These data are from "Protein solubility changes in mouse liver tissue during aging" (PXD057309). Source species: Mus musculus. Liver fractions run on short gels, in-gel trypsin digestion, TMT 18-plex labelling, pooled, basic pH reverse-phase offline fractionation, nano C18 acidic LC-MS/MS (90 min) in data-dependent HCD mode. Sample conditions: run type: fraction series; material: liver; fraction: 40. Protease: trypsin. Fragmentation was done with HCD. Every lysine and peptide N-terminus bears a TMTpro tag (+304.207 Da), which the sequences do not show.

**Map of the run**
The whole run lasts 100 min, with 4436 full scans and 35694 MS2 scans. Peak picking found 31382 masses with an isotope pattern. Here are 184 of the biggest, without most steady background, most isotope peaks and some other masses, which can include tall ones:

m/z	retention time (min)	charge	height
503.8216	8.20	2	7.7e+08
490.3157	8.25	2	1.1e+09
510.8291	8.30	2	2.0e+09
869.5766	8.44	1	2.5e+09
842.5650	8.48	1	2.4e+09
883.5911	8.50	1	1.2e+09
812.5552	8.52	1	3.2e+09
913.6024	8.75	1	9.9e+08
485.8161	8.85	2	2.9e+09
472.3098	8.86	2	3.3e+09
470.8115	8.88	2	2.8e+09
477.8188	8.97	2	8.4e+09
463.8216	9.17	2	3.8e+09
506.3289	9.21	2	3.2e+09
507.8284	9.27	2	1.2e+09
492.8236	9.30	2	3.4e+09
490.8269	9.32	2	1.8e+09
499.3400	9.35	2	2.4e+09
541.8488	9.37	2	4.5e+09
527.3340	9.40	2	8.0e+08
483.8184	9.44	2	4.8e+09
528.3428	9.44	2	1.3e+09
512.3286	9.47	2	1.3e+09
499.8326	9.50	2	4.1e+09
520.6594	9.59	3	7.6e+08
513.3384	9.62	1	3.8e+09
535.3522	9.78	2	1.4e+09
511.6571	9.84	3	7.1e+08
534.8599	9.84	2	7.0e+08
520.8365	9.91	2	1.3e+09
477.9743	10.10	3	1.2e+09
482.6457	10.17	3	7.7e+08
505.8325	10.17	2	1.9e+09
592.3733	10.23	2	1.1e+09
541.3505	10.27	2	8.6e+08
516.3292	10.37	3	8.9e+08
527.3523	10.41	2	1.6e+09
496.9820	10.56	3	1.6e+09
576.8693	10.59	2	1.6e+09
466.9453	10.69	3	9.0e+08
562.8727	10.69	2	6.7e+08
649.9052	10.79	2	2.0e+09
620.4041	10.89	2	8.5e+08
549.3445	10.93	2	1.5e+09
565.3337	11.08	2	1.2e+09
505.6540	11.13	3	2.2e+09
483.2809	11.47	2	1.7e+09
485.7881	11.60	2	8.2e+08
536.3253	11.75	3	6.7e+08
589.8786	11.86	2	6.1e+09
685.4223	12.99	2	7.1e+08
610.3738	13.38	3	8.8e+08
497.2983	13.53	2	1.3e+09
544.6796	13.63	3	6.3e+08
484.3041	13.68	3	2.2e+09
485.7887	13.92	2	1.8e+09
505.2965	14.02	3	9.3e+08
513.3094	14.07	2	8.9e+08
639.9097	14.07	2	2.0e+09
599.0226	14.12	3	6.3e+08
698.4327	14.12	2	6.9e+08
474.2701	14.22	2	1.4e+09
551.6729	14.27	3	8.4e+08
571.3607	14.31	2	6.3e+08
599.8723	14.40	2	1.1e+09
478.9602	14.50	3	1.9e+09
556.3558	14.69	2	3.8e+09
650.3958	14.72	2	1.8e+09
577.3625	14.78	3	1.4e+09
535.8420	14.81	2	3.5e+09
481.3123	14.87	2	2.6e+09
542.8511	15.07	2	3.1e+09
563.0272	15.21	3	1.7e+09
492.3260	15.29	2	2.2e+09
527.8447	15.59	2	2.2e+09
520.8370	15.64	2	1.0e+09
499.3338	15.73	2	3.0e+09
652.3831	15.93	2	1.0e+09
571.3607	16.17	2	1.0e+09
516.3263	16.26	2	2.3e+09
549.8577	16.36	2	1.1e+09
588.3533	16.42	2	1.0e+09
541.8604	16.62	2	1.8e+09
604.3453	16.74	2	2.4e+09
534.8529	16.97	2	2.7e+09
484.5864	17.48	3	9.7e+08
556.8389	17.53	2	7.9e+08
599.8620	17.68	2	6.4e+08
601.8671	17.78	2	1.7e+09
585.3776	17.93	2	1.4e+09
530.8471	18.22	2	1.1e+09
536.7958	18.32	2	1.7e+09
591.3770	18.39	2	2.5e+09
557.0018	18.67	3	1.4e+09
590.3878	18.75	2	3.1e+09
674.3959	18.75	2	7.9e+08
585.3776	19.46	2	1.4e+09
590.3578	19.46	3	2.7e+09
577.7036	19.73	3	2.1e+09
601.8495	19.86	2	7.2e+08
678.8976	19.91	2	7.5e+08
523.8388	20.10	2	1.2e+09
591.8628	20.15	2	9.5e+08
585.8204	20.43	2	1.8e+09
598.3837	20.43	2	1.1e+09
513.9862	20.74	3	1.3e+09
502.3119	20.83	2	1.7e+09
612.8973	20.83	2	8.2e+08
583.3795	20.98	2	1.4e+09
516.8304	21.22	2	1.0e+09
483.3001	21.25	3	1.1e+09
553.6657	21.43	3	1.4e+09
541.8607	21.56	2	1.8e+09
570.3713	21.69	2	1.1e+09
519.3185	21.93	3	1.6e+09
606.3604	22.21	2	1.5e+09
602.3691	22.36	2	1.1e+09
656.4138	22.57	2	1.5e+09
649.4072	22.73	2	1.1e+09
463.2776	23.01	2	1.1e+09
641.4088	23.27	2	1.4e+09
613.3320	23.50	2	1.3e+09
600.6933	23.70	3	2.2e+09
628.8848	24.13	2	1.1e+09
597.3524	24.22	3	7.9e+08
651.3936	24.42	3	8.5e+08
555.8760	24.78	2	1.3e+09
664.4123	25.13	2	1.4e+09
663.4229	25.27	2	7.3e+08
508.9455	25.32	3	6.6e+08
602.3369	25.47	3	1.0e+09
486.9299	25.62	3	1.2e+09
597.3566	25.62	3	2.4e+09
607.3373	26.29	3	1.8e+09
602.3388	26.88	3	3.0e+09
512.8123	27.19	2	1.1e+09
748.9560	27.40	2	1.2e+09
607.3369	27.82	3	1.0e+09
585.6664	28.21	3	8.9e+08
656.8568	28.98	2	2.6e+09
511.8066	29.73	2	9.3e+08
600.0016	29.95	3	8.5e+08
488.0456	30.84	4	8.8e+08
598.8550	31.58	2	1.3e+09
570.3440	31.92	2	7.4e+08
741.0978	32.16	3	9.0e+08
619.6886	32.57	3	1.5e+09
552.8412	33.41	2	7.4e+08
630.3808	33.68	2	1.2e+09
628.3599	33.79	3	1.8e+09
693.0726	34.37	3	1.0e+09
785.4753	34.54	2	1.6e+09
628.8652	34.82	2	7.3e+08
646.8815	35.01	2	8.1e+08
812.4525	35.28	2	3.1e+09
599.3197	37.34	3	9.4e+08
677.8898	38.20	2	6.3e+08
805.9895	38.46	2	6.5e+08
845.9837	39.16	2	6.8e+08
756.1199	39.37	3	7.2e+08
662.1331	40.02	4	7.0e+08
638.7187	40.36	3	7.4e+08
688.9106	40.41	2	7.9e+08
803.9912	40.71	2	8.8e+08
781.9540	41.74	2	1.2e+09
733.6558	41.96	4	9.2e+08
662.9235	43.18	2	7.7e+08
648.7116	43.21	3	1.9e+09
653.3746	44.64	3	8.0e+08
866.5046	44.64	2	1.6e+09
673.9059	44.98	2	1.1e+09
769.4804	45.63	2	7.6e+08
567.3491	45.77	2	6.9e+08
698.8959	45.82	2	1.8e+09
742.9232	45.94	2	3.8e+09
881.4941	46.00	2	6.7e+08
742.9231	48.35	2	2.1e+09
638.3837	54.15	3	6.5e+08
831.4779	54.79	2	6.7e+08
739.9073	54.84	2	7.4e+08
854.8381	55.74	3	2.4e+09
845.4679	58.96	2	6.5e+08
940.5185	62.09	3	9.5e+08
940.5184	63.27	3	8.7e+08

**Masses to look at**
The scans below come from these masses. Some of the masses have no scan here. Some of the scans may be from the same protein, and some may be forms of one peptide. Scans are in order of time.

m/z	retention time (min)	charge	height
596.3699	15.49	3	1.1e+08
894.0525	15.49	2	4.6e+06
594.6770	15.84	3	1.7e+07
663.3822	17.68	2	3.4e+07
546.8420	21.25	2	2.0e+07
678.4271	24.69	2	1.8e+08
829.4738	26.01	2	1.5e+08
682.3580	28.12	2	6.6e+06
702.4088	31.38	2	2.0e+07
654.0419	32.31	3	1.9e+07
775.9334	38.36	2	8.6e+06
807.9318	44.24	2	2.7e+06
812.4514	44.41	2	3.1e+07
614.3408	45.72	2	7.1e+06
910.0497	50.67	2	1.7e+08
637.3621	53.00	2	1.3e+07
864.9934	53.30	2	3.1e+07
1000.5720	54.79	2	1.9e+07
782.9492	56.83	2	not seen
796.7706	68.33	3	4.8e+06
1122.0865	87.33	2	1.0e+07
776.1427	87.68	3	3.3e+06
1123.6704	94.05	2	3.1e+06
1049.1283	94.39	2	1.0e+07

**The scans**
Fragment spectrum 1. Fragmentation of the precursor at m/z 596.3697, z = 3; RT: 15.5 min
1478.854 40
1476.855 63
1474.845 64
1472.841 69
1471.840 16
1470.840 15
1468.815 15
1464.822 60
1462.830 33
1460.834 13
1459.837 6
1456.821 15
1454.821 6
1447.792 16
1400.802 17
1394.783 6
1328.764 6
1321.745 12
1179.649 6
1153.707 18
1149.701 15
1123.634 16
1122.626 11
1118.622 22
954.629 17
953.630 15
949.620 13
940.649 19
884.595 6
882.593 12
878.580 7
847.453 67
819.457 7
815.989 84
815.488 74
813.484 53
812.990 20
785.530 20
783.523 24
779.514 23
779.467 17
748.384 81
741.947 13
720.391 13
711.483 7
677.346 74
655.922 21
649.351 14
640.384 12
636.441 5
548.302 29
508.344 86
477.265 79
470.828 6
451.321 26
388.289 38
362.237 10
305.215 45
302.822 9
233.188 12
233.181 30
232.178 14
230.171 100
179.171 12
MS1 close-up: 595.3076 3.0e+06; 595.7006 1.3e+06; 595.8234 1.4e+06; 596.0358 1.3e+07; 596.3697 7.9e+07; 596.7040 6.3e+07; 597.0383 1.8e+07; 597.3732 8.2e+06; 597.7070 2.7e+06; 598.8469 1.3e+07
Peaks accounted for: 305.215 [intact tag] | 362.237 [b(1)] | 451.321 [y(1)] | 470.828 [y(3)++] | 477.265 [b(2)] | 508.344 [y(2)] | 548.302 [b(3)] | 640.384 [b(7)++] | 649.351 [a(4)] | 655.922 [y(7)++] | 677.346 [b(4)] | 720.391 [a(5)] | 748.384 [b(5)] | 819.457 [a(6)] | 847.453 [b(6)] | 940.649 [y(3)]
Proposed peptides:
1) GDAEAVKGK	99%
Protein: Legumain (Lgmn, O89017)

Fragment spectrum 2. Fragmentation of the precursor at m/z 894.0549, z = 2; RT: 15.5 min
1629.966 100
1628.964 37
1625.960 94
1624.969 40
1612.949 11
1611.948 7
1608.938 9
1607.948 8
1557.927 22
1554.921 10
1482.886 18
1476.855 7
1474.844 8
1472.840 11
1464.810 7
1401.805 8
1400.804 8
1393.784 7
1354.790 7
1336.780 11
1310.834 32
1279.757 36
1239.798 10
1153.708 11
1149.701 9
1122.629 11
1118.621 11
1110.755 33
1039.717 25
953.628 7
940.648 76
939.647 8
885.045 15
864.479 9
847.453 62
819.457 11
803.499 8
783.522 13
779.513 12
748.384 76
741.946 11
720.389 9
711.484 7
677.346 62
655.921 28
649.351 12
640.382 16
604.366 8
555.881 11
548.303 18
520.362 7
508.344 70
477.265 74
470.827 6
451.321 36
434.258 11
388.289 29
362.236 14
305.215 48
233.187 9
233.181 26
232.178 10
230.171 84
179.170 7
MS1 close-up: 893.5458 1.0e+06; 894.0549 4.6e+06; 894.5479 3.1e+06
Same neutral mass as scan 1, at another charge and at about the same time. The peaks in common include scan 1's b(4), b(5), b(6), b(7)++, y(1), y(2), y(3) and y(7)++.
Peaks accounted for: 305.215 [intact tag] | 362.236 [b(1)] | 451.321 [y(1)] | 477.265 [b(2)] | 508.344 [y(2)] | 520.362 [y(4)++] | 548.303 [b(3)] | 555.881 [y(5)++] | 640.382 [b(7)++] | 649.351 [a(4)] | 655.921 [y(7)++] | 677.346 [b(4)] | 720.389 [a(5)] | 748.384 [b(5)] | 819.457 [a(6)] | 847.453 [b(6)] | 885.045 [parent-H2O++] | 940.648 [y(3)] | 1039.717 [y(4)] | 1110.755 [y(5)] | 1239.798 [y(6)] | 1279.757 [b(7)] | 1310.834 [y(7)] | 1336.780 [b(8)]
Proposed peptides:
1) GDAEAVKGK	99%
Protein: Legumain (Lgmn, O89017)

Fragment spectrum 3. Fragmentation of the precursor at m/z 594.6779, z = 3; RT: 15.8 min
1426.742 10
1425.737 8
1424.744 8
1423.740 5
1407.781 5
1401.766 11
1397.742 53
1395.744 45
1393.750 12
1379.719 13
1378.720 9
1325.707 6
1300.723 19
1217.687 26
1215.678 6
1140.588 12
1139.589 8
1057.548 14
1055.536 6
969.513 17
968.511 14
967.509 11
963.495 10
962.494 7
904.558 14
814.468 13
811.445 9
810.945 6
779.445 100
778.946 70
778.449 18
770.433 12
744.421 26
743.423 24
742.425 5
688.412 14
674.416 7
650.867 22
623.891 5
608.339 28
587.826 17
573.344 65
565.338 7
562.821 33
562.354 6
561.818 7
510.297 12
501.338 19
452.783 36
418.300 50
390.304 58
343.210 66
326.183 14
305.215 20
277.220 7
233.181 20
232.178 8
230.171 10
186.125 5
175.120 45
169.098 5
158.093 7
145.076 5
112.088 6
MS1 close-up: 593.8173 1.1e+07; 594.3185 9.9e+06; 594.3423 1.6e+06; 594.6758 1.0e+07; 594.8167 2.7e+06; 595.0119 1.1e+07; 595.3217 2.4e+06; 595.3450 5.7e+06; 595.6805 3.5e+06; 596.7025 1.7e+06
Peaks accounted for: 112.088 [R-NH3 immonium] | 158.093 [y(1)-NH3] | 175.120 [y(1)] | 305.215 [intact tag] | 326.183 [y(3)-NH3] | 343.210 [y(3)] | 390.304 [a(1)] | 418.300 [b(1)] | 452.783 [y(5)++] | 501.338 [b(2)-CH4SO] | 510.297 [y(6)++] | 565.338 [b(2)] | 573.344 [parent-CH4SO+++] | 814.468 [b(5)-CH4SO] | 904.558 [y(5)] | 1217.687 [y(8)] | 1300.723 [y(9)-CH4SO]
Proposed peptides:
1) IM(+15.99)PTDKEPAR	99%
Protein: Sodium-coupled neutral amino acid transporter 3 (Slc38a3, Q9DCP2)

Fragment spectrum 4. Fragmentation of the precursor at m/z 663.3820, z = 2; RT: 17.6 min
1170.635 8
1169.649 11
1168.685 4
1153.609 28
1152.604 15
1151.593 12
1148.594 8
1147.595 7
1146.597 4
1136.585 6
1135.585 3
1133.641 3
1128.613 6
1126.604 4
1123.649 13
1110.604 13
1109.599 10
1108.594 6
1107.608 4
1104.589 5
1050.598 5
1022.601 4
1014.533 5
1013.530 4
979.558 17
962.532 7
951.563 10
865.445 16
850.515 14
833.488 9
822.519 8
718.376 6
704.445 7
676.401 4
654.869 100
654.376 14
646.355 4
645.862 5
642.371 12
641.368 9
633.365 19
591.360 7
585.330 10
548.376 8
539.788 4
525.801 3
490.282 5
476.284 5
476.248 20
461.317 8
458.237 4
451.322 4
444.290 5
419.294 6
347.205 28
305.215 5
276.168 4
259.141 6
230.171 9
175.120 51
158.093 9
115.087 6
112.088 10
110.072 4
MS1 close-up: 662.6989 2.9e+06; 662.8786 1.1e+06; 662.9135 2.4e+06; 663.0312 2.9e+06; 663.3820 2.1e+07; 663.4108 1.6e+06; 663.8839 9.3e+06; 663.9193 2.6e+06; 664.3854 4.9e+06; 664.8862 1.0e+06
Peaks accounted for: 112.088 [R-NH3 immonium] | 158.093 [y(1)-NH3] | 175.120 [y(1)] | 259.141 [y(2)-NH3] | 276.168 [y(2)] | 305.215 [intact tag] | 347.205 [y(3)] | 458.237 [y(4)-H2O] | 461.317 [b(1)] | 476.248 [y(4)] | 490.282 [b(5)++] | 525.801 [b(6)++] | 591.360 [b(2)-NH3] | 654.376 [parent-H2O++] | 654.869 [parent-NH3++] | 704.445 [b(3)-NH3] | 718.376 [y(6)] | 822.519 [a(4)] | 833.488 [b(4)-NH3] | 850.515 [b(4)] | 865.445 [y(7)] | 951.563 [a(5)] | 962.532 [b(5)-NH3] | 979.558 [b(5)] | 1022.601 [a(6)] | 1050.598 [b(6)] | 1133.641 [b(7)-H2O]
Proposed peptides:
1) RFLEEATR	99%
Protein: Carbamoyl-phosphate synthase [ammonia], mitochondrial (Cps1, Q8C196)

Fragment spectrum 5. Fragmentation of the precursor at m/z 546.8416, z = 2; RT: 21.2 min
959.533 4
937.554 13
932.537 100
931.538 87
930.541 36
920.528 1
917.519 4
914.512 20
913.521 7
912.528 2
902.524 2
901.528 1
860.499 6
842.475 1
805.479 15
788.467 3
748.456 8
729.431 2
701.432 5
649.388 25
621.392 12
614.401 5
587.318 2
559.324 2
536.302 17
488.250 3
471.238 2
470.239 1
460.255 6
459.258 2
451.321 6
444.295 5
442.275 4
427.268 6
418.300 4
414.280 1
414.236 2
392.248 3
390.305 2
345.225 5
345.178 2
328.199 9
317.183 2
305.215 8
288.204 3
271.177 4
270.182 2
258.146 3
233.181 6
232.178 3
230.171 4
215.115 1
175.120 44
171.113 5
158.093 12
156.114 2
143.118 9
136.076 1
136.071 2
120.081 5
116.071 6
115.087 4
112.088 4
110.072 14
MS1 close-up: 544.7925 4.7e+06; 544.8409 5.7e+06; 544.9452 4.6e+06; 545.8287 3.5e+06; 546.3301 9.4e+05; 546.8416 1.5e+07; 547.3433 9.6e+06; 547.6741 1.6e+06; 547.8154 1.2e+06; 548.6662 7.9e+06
Peaks accounted for: 112.088 [R-NH3 immonium] | 158.093 [y(1)-NH3] | 175.120 [y(1)] | 258.146 [int(SGI)] | 270.182 [int(GIV)] | 271.177 [y(2)-NH3] | 288.204 [y(2)] | 305.215 [intact tag] | 328.199 [y(3)-NH3] | 345.225 [y(3)] | 392.248 [b(1)] | 427.268 [y(4)-NH3] | 444.295 [y(4)] | 536.302 [b(3)] | 614.401 [y(6)] | 621.392 [a(4)] | 649.388 [b(4)] | 701.432 [y(7)] | 748.456 [b(5)] | 805.479 [b(6)]
Proposed peptides:
1) SSGIVGIR	99%
Protein: Sodium-coupled neutral amino acid transporter 3 (Slc38a3, Q9DCP2)

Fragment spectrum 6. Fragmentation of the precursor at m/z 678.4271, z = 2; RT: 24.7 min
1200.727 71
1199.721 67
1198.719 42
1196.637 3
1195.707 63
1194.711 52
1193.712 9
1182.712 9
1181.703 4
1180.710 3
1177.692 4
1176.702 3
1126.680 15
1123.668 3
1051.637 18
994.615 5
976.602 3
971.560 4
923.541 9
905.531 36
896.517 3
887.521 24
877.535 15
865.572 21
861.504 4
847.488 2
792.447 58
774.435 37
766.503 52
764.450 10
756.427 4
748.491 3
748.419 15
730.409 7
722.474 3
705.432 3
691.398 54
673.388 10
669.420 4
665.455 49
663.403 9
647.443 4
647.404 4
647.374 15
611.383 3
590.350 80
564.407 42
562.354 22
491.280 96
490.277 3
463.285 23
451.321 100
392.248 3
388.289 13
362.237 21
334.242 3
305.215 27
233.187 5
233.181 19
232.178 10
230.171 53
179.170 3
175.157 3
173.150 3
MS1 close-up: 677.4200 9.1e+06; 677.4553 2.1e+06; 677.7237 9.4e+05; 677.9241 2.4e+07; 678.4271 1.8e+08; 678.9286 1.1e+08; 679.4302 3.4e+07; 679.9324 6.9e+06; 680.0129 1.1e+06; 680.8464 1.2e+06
Peaks accounted for: 305.215 [intact tag] | 334.242 [a(1)] | 362.237 [b(1)] | 451.321 [y(1)] | 463.285 [a(2)] | 491.280 [b(2)] | 562.354 [a(3)] | 564.407 [y(2)] | 590.350 [b(3)] | 647.443 [y(3)-H2O] | 663.403 [a(4)] | 665.455 [y(3)] | 669.420 [parent-H2O++] | 673.388 [b(4)-H2O] | 691.398 [b(4)] | 748.491 [y(4)-H2O] | 764.450 [a(5)] | 766.503 [y(4)] | 774.435 [b(5)-H2O] | 792.447 [b(5)] | 865.572 [y(5)] | 877.535 [a(6)] | 887.521 [b(6)-H2O] | 905.531 [b(6)] | 976.602 [y(6)-H2O] | 994.615 [y(6)]
Proposed peptides:
1) GEVTTLK	99%
Protein: Dihydropyrimidinase (Dpys, Q9EQF5)

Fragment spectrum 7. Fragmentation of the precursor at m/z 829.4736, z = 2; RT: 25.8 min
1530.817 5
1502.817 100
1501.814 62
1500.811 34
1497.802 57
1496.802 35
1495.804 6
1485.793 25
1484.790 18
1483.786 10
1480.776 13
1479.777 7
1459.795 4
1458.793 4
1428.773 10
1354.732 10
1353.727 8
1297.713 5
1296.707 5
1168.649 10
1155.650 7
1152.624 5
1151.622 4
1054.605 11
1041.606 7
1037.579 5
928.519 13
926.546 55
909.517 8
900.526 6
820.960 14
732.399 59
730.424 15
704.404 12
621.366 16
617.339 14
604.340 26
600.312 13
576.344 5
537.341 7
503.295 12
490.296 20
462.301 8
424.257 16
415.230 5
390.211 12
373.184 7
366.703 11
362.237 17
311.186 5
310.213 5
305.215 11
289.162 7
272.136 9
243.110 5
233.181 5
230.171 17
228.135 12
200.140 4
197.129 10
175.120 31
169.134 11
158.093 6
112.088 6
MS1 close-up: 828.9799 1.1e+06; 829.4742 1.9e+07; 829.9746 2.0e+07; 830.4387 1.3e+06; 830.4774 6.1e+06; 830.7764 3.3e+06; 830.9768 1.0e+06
Peaks accounted for: 112.088 [R-NH3 immonium] | 158.093 [y(1)-NH3] | 169.134 [int(PV-CO)] | 175.120 [y(1)] | 197.129 [int(PV)] | 200.140 [int(LN-CO)] | 228.135 [int(LN)] | 243.110 [int(QN)] | 272.136 [y(2)-NH3] | 289.162 [y(2)] | 305.215 [intact tag] | 310.213 [int(PVL)] | 362.237 [b(1)] | 373.184 [y(3)-NH3] | 390.211 [y(3)] | 424.257 [int(PVLN)] | 462.301 [a(2)] | 490.296 [b(2)] | 503.295 [y(4)] | 537.341 [int(PVLNI)] | 576.344 [a(3)] | 600.312 [y(5)-NH3] | 604.340 [b(3)] | 617.339 [y(5)] | 704.404 [a(4)] | 730.424 [y(6)] | 732.399 [b(4)] | 820.960 [parent-NH3++] | 900.526 [a(6)] | 909.517 [y(8)-NH3] | 926.546 [y(8)] | 928.519 [b(6)] | 1037.579 [y(9)-NH3] | 1041.606 [b(7)] | 1054.605 [y(9)] | 1151.622 [y(10)-NH3] | 1152.624 [y(10)-NH3 M+1] | 1155.650 [b(8)] | 1168.649 [y(10)] | 1296.707 [y(11)] | 1297.713 [y(11) M+1]
Proposed peptides:
1) GQNQPVLNITNR	99%
Protein: Carbamoyl-phosphate synthase [ammonia], mitochondrial (Cps1, Q8C196)

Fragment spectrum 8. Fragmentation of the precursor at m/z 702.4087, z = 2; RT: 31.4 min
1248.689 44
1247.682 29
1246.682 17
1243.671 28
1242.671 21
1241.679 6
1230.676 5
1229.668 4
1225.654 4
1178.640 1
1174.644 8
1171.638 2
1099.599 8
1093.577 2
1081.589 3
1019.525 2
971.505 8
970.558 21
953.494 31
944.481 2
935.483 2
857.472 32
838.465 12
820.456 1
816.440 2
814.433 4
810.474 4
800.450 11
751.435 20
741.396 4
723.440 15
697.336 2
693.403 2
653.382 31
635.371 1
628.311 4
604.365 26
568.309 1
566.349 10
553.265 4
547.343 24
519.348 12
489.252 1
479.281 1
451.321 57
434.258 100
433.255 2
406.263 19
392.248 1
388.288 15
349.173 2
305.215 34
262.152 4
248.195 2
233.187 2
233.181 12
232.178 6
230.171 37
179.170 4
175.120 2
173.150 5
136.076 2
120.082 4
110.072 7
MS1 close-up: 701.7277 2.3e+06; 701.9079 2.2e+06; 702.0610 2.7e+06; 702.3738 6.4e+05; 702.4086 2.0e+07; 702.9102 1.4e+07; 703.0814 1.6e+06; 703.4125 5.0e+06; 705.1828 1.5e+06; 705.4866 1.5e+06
Peaks accounted for: 120.082 [F immonium] | 305.215 [intact tag] | 406.263 [a(1)] | 434.258 [b(1)] | 451.321 [y(1)] | 519.348 [a(2)] | 547.343 [b(2)] | 566.349 [y(2)] | 604.365 [b(3)] | 635.371 [y(3)-H2O] | 653.382 [y(3)] | 693.403 [parent-H2O++] | 723.440 [a(4)] | 751.435 [b(4)] | 800.450 [y(4)] | 810.474 [a(5)] | 820.456 [b(5)-H2O] | 838.465 [b(5)] | 857.472 [y(5)] | 935.483 [b(6)-H2O] | 953.494 [b(6)] | 970.558 [y(6)]
Proposed peptides:
1) EIGFSDK	99%
Protein: Carbamoyl-phosphate synthase [ammonia], mitochondrial (Cps1, Q8C196)

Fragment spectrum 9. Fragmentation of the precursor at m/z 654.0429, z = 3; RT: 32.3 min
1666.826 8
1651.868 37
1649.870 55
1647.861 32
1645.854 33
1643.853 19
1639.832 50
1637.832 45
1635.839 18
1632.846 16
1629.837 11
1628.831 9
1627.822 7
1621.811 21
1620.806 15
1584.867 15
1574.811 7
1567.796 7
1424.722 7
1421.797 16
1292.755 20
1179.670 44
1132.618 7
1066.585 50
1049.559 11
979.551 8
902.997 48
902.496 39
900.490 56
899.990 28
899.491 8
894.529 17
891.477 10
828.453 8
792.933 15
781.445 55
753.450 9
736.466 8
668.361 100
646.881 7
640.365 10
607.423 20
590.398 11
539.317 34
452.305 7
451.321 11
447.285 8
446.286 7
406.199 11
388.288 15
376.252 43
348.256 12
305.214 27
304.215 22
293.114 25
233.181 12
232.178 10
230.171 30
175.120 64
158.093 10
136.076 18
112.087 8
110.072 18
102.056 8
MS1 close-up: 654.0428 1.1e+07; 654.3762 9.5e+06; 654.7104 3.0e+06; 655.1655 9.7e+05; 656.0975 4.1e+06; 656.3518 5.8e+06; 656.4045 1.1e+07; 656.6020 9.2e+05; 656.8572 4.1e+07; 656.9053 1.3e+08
Peaks accounted for: 102.056 [E immonium] | 112.087 [R-NH3 immonium] | 136.076 [Y immonium] | 158.093 [y(1)-NH3] | 175.120 [y(1)] | 293.114 [int(YE)] | 304.215 [y(2)++] | 305.214 [intact tag] | 348.256 [a(1)] | 376.252 [b(1)] | 406.199 [int(YEI)] | 539.317 [b(2)] | 590.398 [y(2)-NH3] | 607.423 [y(2)] | 640.365 [a(3)] | 646.881 [y(8)++] | 668.361 [b(3)] | 736.466 [y(3)] | 753.450 [a(4)] | 781.445 [b(4)] | 792.933 [y(10)++] | 894.529 [b(5)] | 979.551 [y(5)] | 1049.559 [y(6)-NH3] | 1066.585 [y(6)] | 1179.670 [y(7)] | 1292.755 [y(8)] | 1421.797 [y(9)] | 1584.867 [y(10)]
Proposed peptides:
1) AYEILSNEEKR	99%
Protein: DnaJ homolog subfamily C member 16 (Dnajc16, Q80TN4)

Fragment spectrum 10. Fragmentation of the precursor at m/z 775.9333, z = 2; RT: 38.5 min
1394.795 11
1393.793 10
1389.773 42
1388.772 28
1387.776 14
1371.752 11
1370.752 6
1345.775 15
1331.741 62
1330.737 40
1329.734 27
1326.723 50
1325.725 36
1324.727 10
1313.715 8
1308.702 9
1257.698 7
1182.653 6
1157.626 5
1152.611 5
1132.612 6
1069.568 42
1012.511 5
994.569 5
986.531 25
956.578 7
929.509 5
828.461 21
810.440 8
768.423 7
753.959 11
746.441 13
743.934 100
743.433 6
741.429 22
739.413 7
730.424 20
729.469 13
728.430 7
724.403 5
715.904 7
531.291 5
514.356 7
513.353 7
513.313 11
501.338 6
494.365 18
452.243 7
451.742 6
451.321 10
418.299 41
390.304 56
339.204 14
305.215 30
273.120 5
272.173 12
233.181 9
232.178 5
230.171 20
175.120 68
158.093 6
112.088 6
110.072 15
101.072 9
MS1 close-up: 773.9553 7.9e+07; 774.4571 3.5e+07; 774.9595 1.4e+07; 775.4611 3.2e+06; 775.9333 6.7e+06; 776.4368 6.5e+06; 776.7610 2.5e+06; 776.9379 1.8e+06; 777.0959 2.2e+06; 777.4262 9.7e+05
Peaks accounted for: 101.072 [Q immonium] | 112.088 [R-NH3 immonium] | 158.093 [y(1)-NH3] | 175.120 [y(1)] | 273.120 [y(2)-NH3] | 305.215 [intact tag] | 339.204 [int(PLQ)] | 390.304 [a(1)] | 418.299 [b(1)] | 501.338 [b(2)-CH4SO] | 531.291 [y(4)] | 724.403 [y(6)-NH3] | 741.429 [y(6)] | 743.934 [parent-CH4SO++] | 746.441 [b(5)-CH4SO] | 810.440 [b(5)] | 828.461 [y(7)] | 929.509 [y(8)] | 956.578 [b(7)-CH4SO] | 986.531 [y(9)] | 1069.568 [y(10)-CH4SO]
Proposed peptides:
1) IM(+15.99)GTSPLQIDR	99%
Protein: Carbamoyl-phosphate synthase [ammonia], mitochondrial (Cps1, Q8C196)

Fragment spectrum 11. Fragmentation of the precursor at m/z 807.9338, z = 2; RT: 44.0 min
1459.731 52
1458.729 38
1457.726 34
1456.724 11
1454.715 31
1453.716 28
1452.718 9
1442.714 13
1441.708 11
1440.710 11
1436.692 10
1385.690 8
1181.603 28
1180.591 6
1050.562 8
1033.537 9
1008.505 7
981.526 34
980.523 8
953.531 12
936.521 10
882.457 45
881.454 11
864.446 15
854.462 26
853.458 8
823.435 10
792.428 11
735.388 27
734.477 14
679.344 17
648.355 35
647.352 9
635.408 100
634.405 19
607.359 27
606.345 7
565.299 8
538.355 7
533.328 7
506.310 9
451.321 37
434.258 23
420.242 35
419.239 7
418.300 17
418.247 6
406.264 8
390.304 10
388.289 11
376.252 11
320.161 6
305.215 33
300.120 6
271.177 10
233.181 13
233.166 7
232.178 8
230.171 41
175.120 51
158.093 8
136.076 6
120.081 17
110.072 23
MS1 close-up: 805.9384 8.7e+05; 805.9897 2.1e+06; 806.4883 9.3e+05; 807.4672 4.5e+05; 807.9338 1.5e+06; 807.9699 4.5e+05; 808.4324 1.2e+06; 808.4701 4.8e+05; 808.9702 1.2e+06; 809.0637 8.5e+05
Peaks accounted for: 120.081 [F immonium] | 158.093 [y(1)-NH3] | 175.120 [y(1)] | 271.177 [y(2)-NH3] | 305.215 [intact tag] | 320.161 [int(TAF)] | 406.264 [a(1)] | 418.247 [y(3)-NH3] | 434.258 [b(1)] | 506.310 [y(4)] | 565.299 [b(2)] | 607.359 [y(5)] | 679.344 [b(3)] | 792.428 [b(4)] | 823.435 [y(7)] | 936.521 [y(8)] | 1008.505 [b(6)] | 1033.537 [y(9)-NH3] | 1050.562 [y(9)] | 1180.591 [b(8)] | 1181.603 [y(10)]
Proposed peptides:
1) EMNLSETAFIR	99%
Protein: Phenazine biosynthesis-like domain-containing protein 1 (Pbld1, Q9DCG6)
Probably co-isolated: DIDSFVPSK, 2+, precursor 808.47. Ions: 451.321 [y(1)] | 533.328 [b(2)] | 538.355 [y(2)] | 635.408 [y(3)] | 648.355 [b(3)] | 734.477 [y(4)] | 735.388 [b(4)] | 882.457 [b(5)] | 981.526 [b(6)]

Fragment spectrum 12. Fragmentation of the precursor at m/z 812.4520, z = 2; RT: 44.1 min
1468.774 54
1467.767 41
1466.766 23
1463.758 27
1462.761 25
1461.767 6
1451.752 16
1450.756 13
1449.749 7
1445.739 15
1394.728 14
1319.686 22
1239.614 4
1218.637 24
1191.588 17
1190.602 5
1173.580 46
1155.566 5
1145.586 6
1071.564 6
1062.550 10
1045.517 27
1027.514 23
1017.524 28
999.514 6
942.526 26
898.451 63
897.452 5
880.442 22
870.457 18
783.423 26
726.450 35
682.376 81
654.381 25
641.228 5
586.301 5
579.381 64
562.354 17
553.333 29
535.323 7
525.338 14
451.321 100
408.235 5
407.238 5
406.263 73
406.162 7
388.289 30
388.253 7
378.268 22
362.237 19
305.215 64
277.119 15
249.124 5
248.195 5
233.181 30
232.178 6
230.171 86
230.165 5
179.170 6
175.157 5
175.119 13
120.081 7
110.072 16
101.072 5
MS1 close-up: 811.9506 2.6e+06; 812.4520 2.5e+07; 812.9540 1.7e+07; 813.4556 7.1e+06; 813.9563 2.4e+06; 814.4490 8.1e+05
Peaks accounted for: 101.072 [Q immonium] | 120.081 [F immonium] | 249.124 [int(FE-CO)] | 277.119 [int(FE)] | 305.215 [intact tag] | 378.268 [a(1)] | 406.162 [int(FEE)] | 406.263 [b(1)] | 451.321 [y(1)] | 525.338 [a(2)] | 535.323 [b(2)-H2O] | 553.333 [b(2)] | 562.354 [y(2)-NH3] | 579.381 [y(2)] | 654.381 [a(3)] | 682.376 [b(3)] | 726.450 [y(3)] | 870.457 [a(5)] | 880.442 [b(5)-H2O] | 898.451 [b(5)] | 942.526 [y(5)] | 1017.524 [a(6)] | 1027.514 [b(6)-H2O] | 1045.517 [b(6)] | 1071.564 [y(6)] | 1145.586 [a(7)] | 1155.566 [b(7)-H2O] | 1173.580 [b(7)] | 1218.637 [y(7)]
Proposed peptides:
1) TFEESFQK	99%
Protein: Carbamoyl-phosphate synthase [ammonia], mitochondrial (Cps1, Q8C196)

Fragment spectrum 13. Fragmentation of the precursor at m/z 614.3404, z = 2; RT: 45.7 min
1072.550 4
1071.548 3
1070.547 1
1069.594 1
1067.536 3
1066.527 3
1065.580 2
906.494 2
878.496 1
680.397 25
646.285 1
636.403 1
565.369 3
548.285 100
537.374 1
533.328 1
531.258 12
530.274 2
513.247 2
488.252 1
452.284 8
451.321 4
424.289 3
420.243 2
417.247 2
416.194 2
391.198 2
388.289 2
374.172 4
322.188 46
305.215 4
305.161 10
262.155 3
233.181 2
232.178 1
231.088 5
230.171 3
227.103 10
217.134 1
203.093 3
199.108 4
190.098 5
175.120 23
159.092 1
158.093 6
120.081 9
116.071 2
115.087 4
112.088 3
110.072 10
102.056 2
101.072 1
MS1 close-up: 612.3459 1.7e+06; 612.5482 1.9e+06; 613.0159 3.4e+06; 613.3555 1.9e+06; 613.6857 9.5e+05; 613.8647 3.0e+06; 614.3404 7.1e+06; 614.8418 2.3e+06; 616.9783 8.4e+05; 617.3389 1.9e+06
Peaks accounted for: 102.056 [E immonium] | 112.088 [R-NH3 immonium] | 120.081 [F immonium] | 158.093 [y(1)-NH3] | 175.120 [y(1)] | 199.108 [int(PE-CO)] | 227.103 [int(PE)] | 305.161 [y(2)-NH3] | 305.215 [intact tag] | 322.188 [y(2)] | 374.172 [int(PEF)] | 424.289 [a(1)] | 452.284 [b(1)] | 530.274 [y(4)-H2O] | 531.258 [y(4)-NH3] | 537.374 [a(2)] | 548.285 [y(4)] | 565.369 [b(2)] | 646.285 [y(5)-NH3] | 680.397 [b(3)] | 878.496 [a(5)] | 906.494 [b(5)]
Proposed peptides:
1) FLDPEFR	98%
Protein: Zinc finger protein 318 (Znf318, Q99PP2)

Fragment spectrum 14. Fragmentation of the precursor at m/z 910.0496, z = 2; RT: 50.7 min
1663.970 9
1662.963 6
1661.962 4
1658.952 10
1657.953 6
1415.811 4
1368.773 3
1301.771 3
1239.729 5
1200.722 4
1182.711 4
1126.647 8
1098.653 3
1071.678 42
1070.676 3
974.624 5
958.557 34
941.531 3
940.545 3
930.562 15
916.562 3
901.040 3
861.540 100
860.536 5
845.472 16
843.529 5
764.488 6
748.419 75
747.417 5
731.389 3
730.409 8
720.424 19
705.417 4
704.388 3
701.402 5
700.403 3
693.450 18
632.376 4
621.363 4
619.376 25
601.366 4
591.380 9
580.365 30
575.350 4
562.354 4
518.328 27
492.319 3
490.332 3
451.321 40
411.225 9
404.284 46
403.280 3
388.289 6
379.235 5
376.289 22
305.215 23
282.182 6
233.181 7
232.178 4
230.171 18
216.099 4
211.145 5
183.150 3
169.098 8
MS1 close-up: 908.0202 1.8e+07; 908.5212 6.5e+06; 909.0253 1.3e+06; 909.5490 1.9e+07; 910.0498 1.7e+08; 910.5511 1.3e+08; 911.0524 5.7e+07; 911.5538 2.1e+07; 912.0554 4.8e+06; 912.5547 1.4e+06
Peaks accounted for: 169.098 [int(PA)] | 183.150 [int(PL-CO)] | 211.145 [int(PL)] | 216.099 [int(NT)] | 282.182 [int(LPA)] | 305.215 [intact tag] | 376.289 [a(1)] | 379.235 [int(PLPA)] | 404.284 [b(1)] | 411.225 [int(PAIE)] | 451.321 [y(1)] | 490.332 [a(2)] | 492.319 [int(PLPAI)] | 518.328 [b(2)] | 562.354 [y(2)-H2O] | 580.365 [y(2)] | 591.380 [a(3)] | 601.366 [b(3)-H2O] | 619.376 [b(3)] | 621.363 [int(PLPAIE)] | 693.450 [y(3)] | 720.424 [a(4)] | 730.409 [b(4)-H2O] | 731.389 [b(4)-NH3] | 748.419 [b(4)] | 764.488 [y(4)] | 843.529 [y(5)-H2O] | 845.472 [b(5)] | 861.540 [y(5)] | 901.040 [parent-H2O++] | 930.562 [a(6)] | 940.545 [b(6)-H2O] | 941.531 [b(6)-NH3] | 958.557 [b(6)] | 974.624 [y(6)] | 1071.678 [y(7)] | 1098.653 [a(8)] | 1126.647 [b(8)] | 1182.711 [y(8)-H2O] | 1200.722 [y(8)] | 1239.729 [b(9)] | 1301.771 [y(9)] | 1368.773 [b(10)] | 1415.811 [y(10)]
Proposed peptides:
1) VNTEPLPAIEK	99%
Protein: Phenazine biosynthesis-like domain-containing protein 1 (Pbld1, Q9DCG6) (or a close relative)

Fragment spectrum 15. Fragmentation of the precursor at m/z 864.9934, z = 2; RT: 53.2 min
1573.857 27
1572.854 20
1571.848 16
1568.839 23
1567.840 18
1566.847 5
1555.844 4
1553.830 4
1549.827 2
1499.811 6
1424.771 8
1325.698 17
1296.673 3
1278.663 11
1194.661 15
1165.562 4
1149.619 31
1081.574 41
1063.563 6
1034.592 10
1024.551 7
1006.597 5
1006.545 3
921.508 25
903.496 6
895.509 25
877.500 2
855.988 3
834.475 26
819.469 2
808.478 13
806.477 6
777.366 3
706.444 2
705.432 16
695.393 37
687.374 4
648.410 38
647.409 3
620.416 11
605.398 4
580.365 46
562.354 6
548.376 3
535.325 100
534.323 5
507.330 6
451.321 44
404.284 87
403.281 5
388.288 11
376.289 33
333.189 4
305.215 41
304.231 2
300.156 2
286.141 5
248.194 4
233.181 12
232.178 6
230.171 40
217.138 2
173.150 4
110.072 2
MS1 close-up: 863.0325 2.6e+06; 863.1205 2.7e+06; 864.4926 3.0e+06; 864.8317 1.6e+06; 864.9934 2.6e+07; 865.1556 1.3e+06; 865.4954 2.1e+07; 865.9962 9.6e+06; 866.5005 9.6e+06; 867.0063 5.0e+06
Peaks accounted for: 300.156 [int(IGE)] | 305.215 [intact tag] | 376.289 [a(1)] | 404.284 [b(1)] | 451.321 [y(1)] | 507.330 [a(2)] | 535.325 [b(2)] | 562.354 [y(2)-H2O] | 580.365 [y(2)] | 620.416 [a(3)] | 648.410 [b(3)] | 695.393 [y(3)] | 705.432 [b(4)] | 806.477 [a(5)] | 808.478 [y(4)] | 834.475 [b(5)] | 855.988 [parent-H2O++] | 877.500 [y(5)-H2O] | 895.509 [y(5)] | 903.496 [b(6)-H2O] | 921.508 [b(6)] | 1006.545 [y(6)-H2O] | 1006.597 [a(7)] | 1024.551 [y(6)] | 1034.592 [b(7)] | 1063.563 [y(7)-H2O] | 1081.574 [y(7)] | 1149.619 [b(8)] | 1194.661 [y(8)] | 1278.663 [b(9)] | 1325.698 [y(9)]
Proposed peptides:
1) VMIGESIDEK	99%
Protein: Carbamoyl-phosphate synthase [ammonia], mitochondrial (Cps1, Q8C196)

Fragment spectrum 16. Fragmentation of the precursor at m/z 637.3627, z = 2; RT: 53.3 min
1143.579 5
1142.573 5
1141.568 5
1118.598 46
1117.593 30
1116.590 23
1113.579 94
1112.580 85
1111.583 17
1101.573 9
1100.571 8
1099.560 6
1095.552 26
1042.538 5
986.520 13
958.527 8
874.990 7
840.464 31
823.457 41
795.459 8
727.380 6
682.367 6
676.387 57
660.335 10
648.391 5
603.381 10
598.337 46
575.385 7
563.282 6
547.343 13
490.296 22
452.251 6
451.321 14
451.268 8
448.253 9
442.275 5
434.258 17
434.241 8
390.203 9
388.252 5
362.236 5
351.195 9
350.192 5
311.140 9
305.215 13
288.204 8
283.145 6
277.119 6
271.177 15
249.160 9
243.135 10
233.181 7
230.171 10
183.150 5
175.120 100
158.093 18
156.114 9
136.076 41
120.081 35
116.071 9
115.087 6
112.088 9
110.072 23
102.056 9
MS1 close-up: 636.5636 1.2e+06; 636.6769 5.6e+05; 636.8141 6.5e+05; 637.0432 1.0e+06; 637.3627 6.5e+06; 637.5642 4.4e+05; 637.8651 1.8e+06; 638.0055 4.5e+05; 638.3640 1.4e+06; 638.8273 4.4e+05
Peaks accounted for: 102.056 [E immonium] | 112.088 [R-NH3 immonium] | 120.081 [F immonium] | 136.076 [Y immonium] | 158.093 [y(1)-NH3] | 175.120 [y(1)] | 243.135 [int(LE)] | 271.177 [y(2)-NH3] | 277.119 [int(EF)] | 283.145 [int(FY-CO)] | 288.204 [y(2)] | 305.215 [intact tag] | 311.140 [int(FY)] | 390.203 [int(LEF)] | 434.241 [y(3)-NH3] | 434.258 [b(1)] | 451.268 [y(3)] | 547.343 [b(2)] | 598.337 [y(4)] | 648.391 [a(3)] | 676.387 [b(3)] | 727.380 [y(5)] | 795.459 [a(4)] | 823.457 [b(4)] | 840.464 [y(6)] | 958.527 [a(5)] | 986.520 [b(5)]
Proposed peptides:
1) ELEFYLR	99%
Protein: Small ribosomal subunit protein eS8 (Rps8, P62242)

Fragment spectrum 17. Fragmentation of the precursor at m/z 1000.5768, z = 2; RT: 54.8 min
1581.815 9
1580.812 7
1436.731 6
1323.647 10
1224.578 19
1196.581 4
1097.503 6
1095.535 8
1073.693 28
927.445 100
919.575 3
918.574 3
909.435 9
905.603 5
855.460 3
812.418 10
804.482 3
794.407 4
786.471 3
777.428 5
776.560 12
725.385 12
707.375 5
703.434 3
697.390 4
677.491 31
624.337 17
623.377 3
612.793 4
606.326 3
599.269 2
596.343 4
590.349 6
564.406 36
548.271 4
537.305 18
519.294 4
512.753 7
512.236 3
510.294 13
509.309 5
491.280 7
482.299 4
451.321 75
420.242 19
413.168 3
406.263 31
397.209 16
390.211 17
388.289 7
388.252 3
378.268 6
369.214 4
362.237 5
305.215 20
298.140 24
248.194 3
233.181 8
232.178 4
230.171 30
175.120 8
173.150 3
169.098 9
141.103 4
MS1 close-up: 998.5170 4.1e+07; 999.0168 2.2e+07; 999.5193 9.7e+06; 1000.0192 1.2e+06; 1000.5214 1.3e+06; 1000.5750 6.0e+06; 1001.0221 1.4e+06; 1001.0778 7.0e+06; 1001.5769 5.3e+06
Peaks accounted for: 141.103 [int(PA-CO)] | 169.098 [int(PA)] | 298.140 [int(PAE)] | 305.215 [intact tag] | 378.268 [a(1)] | 397.209 [int(PAEV)] | 406.263 [b(1)] | 413.168 [int(DPAE)] | 451.321 [y(1)] | 509.309 [a(2)] | 510.294 [int(PAEVL)] | 519.294 [b(2)-H2O] | 537.305 [b(2)] | 564.406 [y(2)] | 596.343 [a(3)] | 606.326 [b(3)-H2O] | 623.377 [int(PAEVLI)] | 624.337 [b(3)] | 677.491 [y(3)] | 697.390 [a(4)] | 707.375 [b(4)-H2O] | 725.385 [b(4)] | 776.560 [y(4)] | 794.407 [b(5)-H2O] | 812.418 [b(5)] | 905.603 [y(5)] | 909.435 [b(6)-H2O] | 927.445 [b(6)] | 1073.693 [y(7)] | 1095.535 [b(8)] | 1196.581 [a(9)] | 1224.578 [b(9)] | 1323.647 [b(10)] | 1436.731 [b(11)]
Proposed peptides:
1) TMSTSDPAEVLIK	90%
Protein: Protein LYRIC (Mtdh, Q80WJ7)

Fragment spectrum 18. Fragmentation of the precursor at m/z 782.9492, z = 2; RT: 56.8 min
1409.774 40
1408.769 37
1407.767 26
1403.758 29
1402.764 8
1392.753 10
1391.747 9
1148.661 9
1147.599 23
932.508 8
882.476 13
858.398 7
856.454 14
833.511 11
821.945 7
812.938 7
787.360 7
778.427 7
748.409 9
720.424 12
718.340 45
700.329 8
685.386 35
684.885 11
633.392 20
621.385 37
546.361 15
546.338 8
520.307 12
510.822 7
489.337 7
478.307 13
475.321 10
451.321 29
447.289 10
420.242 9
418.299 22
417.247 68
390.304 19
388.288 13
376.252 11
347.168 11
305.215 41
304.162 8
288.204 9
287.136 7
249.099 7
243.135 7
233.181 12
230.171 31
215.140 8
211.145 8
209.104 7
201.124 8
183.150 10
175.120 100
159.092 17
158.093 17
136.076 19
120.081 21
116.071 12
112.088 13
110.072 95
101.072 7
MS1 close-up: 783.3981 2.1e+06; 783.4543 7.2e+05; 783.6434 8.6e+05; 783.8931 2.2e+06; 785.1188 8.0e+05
Peaks accounted for: 112.088 [R-NH3 immonium] | 158.093 [y(1)-NH3] | 175.120 [y(1)] | 287.136 [y(2)-NH3] | 304.162 [y(2)] | 305.215 [intact tag] | 390.304 [a(1)] | 417.247 [y(3)] | 418.299 [b(1)] | 475.321 [b(2)] | 546.361 [b(3)] | 633.392 [b(4)] | 720.424 [b(5)] | 833.511 [b(6)] | 932.508 [y(8)] | 1147.599 [y(11)] | 1148.661 [b(9)]
Proposed peptides:
1) IGASSLLSDIER	99%
Protein: Deoxyribose-phosphate aldolase (Dera, Q91YP3)

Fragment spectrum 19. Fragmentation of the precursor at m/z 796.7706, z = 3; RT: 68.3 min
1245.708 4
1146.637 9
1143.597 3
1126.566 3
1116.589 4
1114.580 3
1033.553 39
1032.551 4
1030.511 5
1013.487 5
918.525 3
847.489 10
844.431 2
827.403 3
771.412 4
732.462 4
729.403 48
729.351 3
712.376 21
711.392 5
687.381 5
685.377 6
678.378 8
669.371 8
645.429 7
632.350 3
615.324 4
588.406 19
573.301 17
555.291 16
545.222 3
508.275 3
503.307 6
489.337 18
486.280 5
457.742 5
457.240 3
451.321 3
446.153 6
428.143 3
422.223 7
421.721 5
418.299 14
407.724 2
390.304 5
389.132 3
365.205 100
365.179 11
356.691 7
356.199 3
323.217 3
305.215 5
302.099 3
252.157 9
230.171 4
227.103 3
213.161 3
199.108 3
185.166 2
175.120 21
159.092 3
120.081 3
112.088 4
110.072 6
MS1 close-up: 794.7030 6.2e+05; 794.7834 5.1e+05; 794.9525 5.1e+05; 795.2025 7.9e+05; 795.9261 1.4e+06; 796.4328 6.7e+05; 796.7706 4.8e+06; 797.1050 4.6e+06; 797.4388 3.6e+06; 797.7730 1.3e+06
Peaks accounted for: 112.088 [R-NH3 immonium] | 159.092 [W immonium] | 175.120 [y(1)] | 185.166 [int(IV-CO)] | 199.108 [int(PE-CO)] | 213.161 [int(IV)] | 227.103 [int(PE)] | 252.157 [y(4)++] | 302.099 [int(DAD)] | 305.215 [intact tag] | 356.199 [y(6)-H2O++] | 356.691 [y(6)-NH3++] | 365.205 [y(6)++] | 389.132 [int(SDAD)] | 390.304 [a(1)] | 418.299 [b(1)] | 486.280 [y(4)-NH3] | 489.337 [b(2)] | 503.307 [y(4)] | 555.291 [int(PEATR)] | 588.406 [b(3)] | 615.324 [y(5)-NH3] | 632.350 [y(5)] | 645.429 [b(4)] | 669.371 [y(11)-H2O++] | 678.378 [y(11)++] | 711.392 [y(6)-H2O] | 712.376 [y(6)-NH3] | 729.403 [y(6)] | 732.462 [b(5)] | 771.412 [y(13)++] | 827.403 [y(7)-NH3] | 844.431 [y(7)] | 847.489 [b(6)] | 918.525 [b(7)] | 1013.487 [y(8)-NH3] | 1030.511 [y(8)] | 1033.553 [b(8)] | 1126.566 [y(9)-NH3] | 1143.597 [y(9)] | 1146.637 [b(9)] | 1245.708 [b(10)]
Proposed peptides:
1) IAVGSDADIVIWDPEATRR	99%
Protein: Dihydropyrimidinase (Dpys, Q9EQF5)

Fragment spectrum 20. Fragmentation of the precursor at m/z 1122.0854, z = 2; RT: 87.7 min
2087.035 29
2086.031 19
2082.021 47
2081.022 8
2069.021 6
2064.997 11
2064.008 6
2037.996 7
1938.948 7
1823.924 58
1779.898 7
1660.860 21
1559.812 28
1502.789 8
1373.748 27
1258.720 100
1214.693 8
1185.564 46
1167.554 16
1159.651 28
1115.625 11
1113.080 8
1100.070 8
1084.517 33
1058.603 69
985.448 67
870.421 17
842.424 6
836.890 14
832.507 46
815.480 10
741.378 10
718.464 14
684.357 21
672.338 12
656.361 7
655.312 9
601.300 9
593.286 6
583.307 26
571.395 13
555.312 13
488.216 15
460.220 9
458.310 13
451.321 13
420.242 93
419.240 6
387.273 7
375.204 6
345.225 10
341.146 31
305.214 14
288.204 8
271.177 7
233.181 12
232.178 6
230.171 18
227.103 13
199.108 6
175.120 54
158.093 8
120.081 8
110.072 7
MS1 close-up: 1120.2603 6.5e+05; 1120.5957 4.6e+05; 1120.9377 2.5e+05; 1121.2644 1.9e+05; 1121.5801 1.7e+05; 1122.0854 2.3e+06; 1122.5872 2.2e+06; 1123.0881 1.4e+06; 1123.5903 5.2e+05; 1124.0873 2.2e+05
Peaks accounted for: 120.081 [F immonium] | 158.093 [y(1)-NH3] | 175.120 [y(1)] | 199.108 [int(TP)] | 227.103 [int(PE)] | 271.177 [y(2)-NH3] | 288.204 [y(2)] | 305.214 [intact tag] | 341.146 [int(PEN)] | 375.204 [int(NFL)] | 387.273 [y(3)] | 420.242 [b(1)] | 458.310 [y(4)] | 488.216 [int(PENF)] | 555.312 [a(2)] | 571.395 [y(5)] | 583.307 [b(2)] | 601.300 [int(PENFL)] | 656.361 [a(3)] | 672.338 [int(PENFLA)] | 684.357 [b(3)] | 718.464 [y(6)] | 741.378 [b(4)] | 815.480 [y(7)-NH3] | 832.507 [y(7)] | 842.424 [a(5)] | 870.421 [b(5)] | 985.448 [b(6)] | 1058.603 [y(9)] | 1084.517 [b(7)] | 1113.080 [parent-H2O++] | 1159.651 [y(10)] | 1167.554 [b(8)-H2O] | 1185.564 [b(8)] | 1258.720 [y(11)] | 1373.748 [y(12)] | 1502.789 [y(13)] | 1559.812 [y(14)] | 1660.860 [y(15)] | 1823.924 [y(16)] | 1938.948 [b(15)-NH3]
Proposed peptides:
1) DYTGEDVTPENFLAVLR	99%
Protein: Legumain (Lgmn, O89017)

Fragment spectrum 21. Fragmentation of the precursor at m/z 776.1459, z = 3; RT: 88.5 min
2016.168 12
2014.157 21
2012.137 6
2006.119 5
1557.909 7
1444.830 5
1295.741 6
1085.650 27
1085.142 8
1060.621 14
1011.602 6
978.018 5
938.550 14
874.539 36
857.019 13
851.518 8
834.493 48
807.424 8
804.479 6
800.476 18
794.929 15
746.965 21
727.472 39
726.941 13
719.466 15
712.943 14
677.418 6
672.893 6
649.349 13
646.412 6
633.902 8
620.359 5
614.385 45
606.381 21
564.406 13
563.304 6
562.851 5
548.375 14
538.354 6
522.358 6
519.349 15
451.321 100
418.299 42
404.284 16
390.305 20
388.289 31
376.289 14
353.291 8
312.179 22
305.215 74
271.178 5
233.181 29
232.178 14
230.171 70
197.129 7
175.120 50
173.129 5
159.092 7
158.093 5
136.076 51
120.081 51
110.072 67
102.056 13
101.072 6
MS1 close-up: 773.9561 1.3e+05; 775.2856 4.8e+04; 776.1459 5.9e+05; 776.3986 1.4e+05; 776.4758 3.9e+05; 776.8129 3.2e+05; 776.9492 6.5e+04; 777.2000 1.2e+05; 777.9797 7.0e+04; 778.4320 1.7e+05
Peaks accounted for: 120.081 [F immonium] | 136.076 [Y immonium] | 159.092 [W immonium] | 305.215 [intact tag] | 390.305 [a(1)] | 418.299 [b(1)] | 451.321 [y(1)] | 519.349 [b(2)] | 606.381 [b(3)] | 614.385 [y(2)] | 633.902 [b(6)++] | 719.466 [b(4)] | 726.941 [b(7)++] | 727.472 [y(3)] | 746.965 [y(6)++] | 800.476 [b(8)++] | 804.479 [y(7)++] | 834.493 [b(5)] | 857.019 [b(9)++] | 874.539 [y(4)] | 938.550 [b(10)++] | 1060.621 [y(5)]
Proposed peptides:
1) LTSIDKWFLYK	99%
Protein: Carbamoyl-phosphate synthase [ammonia], mitochondrial (Cps1, Q8C196)

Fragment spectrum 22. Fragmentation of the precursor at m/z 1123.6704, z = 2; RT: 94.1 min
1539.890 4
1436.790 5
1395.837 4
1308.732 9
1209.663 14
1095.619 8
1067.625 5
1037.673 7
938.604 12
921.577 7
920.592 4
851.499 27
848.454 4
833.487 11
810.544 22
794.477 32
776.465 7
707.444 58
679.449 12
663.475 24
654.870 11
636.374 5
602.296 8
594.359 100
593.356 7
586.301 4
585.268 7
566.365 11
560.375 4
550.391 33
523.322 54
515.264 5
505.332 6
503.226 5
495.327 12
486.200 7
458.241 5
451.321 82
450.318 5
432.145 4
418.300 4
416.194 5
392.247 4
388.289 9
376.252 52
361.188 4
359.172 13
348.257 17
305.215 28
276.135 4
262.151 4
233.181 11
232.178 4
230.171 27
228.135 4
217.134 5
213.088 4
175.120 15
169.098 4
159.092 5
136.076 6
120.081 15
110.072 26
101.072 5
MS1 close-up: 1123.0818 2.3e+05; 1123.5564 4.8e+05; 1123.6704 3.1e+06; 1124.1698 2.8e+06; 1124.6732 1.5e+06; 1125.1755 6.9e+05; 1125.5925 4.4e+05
Peaks accounted for: 101.072 [Q immonium] | 120.081 [F immonium] | 228.135 [int(VQ)] | 276.135 [int(QF)] | 305.215 [intact tag] | 348.257 [a(1)] | 359.172 [int(PFN)] | 361.188 [int(FNV)] | 376.252 [b(1)] | 416.194 [int(GPFN)] | 451.321 [y(1)] | 458.241 [int(PFNV)] | 495.327 [a(2)] | 523.322 [b(2)] | 550.391 [y(2)] | 566.365 [a(3)] | 586.301 [int(PFNVQ)] | 594.359 [b(3)] | 663.475 [y(3)] | 679.449 [a(4)] | 707.444 [b(4)] | 776.465 [b(5)-H2O] | 794.477 [b(5)] | 810.544 [y(4)] | 833.487 [b(6)-H2O] | 851.499 [b(6)] | 921.577 [y(5)-NH3] | 938.604 [y(5)] | 1037.673 [y(6)] | 1067.625 [a(8)] | 1095.619 [b(8)] | 1209.663 [b(9)] | 1308.732 [b(10)] | 1395.837 [y(9)] | 1436.790 [b(11)] | 1539.890 [y(11)]
Proposed peptides:
1) AFAISGPFNVQFLVK	99%
Protein: Carbamoyl-phosphate synthase [ammonia], mitochondrial (Cps1, Q8C196)

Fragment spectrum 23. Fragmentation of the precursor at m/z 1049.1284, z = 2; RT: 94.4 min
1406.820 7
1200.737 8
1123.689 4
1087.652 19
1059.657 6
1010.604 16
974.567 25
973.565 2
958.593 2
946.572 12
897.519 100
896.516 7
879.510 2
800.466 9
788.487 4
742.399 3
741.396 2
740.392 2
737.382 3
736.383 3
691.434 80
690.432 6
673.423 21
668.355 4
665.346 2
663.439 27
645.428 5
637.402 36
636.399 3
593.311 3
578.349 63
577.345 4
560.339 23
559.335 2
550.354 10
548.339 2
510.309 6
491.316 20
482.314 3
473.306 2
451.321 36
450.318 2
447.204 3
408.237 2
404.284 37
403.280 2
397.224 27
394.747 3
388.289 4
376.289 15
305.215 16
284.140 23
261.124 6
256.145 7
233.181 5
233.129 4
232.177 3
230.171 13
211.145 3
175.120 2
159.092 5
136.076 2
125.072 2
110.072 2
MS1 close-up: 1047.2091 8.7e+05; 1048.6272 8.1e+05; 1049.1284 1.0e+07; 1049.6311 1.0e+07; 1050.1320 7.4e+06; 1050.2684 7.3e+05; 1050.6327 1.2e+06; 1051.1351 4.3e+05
Peaks accounted for: 136.076 [Y immonium] | 159.092 [W immonium] | 211.145 [int(LP)] | 233.129 [int(PY-CO)] | 256.145 [int(PW-CO)] | 261.124 [int(PY)] | 284.140 [int(PW)] | 305.215 [intact tag] | 376.289 [a(1)] | 397.224 [int(LPW)] | 404.284 [b(1)] | 447.204 [int(PYW)] | 451.321 [y(1)] | 473.306 [b(2)-H2O] | 491.316 [b(2)] | 510.309 [int(LPWL)] | 550.354 [a(3)] | 560.339 [b(3)-H2O] | 578.349 [b(3)] | 637.402 [y(2)] | 663.439 [a(4)] | 673.423 [b(4)-H2O] | 691.434 [b(4)] | 788.487 [b(5)] | 800.466 [y(3)] | 879.510 [y(4)-H2O] | 897.519 [y(4)] | 946.572 [a(6)] | 974.567 [b(6)] | 1010.604 [y(5)] | 1059.657 [a(7)] | 1087.652 [b(7)] | 1123.689 [y(6)] | 1200.737 [b(8)] | 1406.820 [y(8)]
Proposed peptides:
1) VSSLPWLLPYWK	99%
Protein: Isoamyl acetate-hydrolyzing esterase 1 homolog (Iah1, Q9DB29)

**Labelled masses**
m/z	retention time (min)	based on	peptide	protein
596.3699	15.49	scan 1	GDAEAVKGK	Lgmn
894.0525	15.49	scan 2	GDAEAVKGK	Lgmn
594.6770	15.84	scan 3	IM(+15.99)PTDKEPAR	Slc38a3
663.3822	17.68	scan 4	RFLEEATR	Cps1
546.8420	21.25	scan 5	SSGIVGIR	Slc38a3
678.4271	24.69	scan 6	GEVTTLK	Dpys
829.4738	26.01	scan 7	GQNQPVLNITNR	Cps1
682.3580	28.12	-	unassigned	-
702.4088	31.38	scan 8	EIGFSDK	Cps1
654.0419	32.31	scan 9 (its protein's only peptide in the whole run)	AYEILSNEEKR	Dnajc16 (rests on one peptide)
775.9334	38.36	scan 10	IM(+15.99)GTSPLQIDR	Cps1
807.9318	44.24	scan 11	EMNLSETAFIR	Pbld1
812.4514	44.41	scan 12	TFEESFQK	Cps1
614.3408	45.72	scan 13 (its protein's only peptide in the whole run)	FLDPEFR	Znf318 (rests on one peptide)
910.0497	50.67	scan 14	VNTEPLPAIEK	Pbld1 (or a close relative)
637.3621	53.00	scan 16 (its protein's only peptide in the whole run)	ELEFYLR	Rps8 (rests on one peptide)
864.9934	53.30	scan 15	VMIGESIDEK	Cps1
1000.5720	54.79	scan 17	TMSTSDPAEVLIK	Mtdh
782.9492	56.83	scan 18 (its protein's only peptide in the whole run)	IGASSLLSDIER	Dera (rests on one peptide)
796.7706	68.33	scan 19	IAVGSDADIVIWDPEATRR	Dpys
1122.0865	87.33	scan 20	DYTGEDVTPENFLAVLR	Lgmn
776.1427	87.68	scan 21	LTSIDKWFLYK	Cps1
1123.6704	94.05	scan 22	AFAISGPFNVQFLVK	Cps1
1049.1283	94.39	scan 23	VSSLPWLLPYWK	Iah1

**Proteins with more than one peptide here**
- Scans 1, 2 and 20: 2 peptides of Legumain (Lgmn, O89017). These scans cover residues 104-129 of its 435 residues.
- Scans 3 and 5: 2 peptides of Sodium-coupled neutral amino acid transporter 3 (Slc38a3, Q9DCP2). These scans cover residues 119-126 and 456-465 of its 505 residues.
- Scans 4, 7, 8, 10, 12, 15, 21 and 22: 8 peptides of Carbamoyl-phosphate synthase [ammonia], mitochondrial (Cps1, Q8C196). These scans cover residues 317-328, 804-811, 870-880, 909-915, 1075-1085, 1150-1157, 1233-1247 and 1282-1291 of its 1500 residues.
- Scans 6 and 19: 2 peptides of Dihydropyrimidinase (Dpys, Q9EQF5). These scans cover residues 395-413 and 495-501 of its 519 residues.
- Scans 11 and 14: 2 peptides of Phenazine biosynthesis-like domain-containing protein 1 (Pbld1, Q9DCG6). These scans cover residues 41-51 and 179-189 of its 288 residues. 1 of the peptides could also come from a close relative.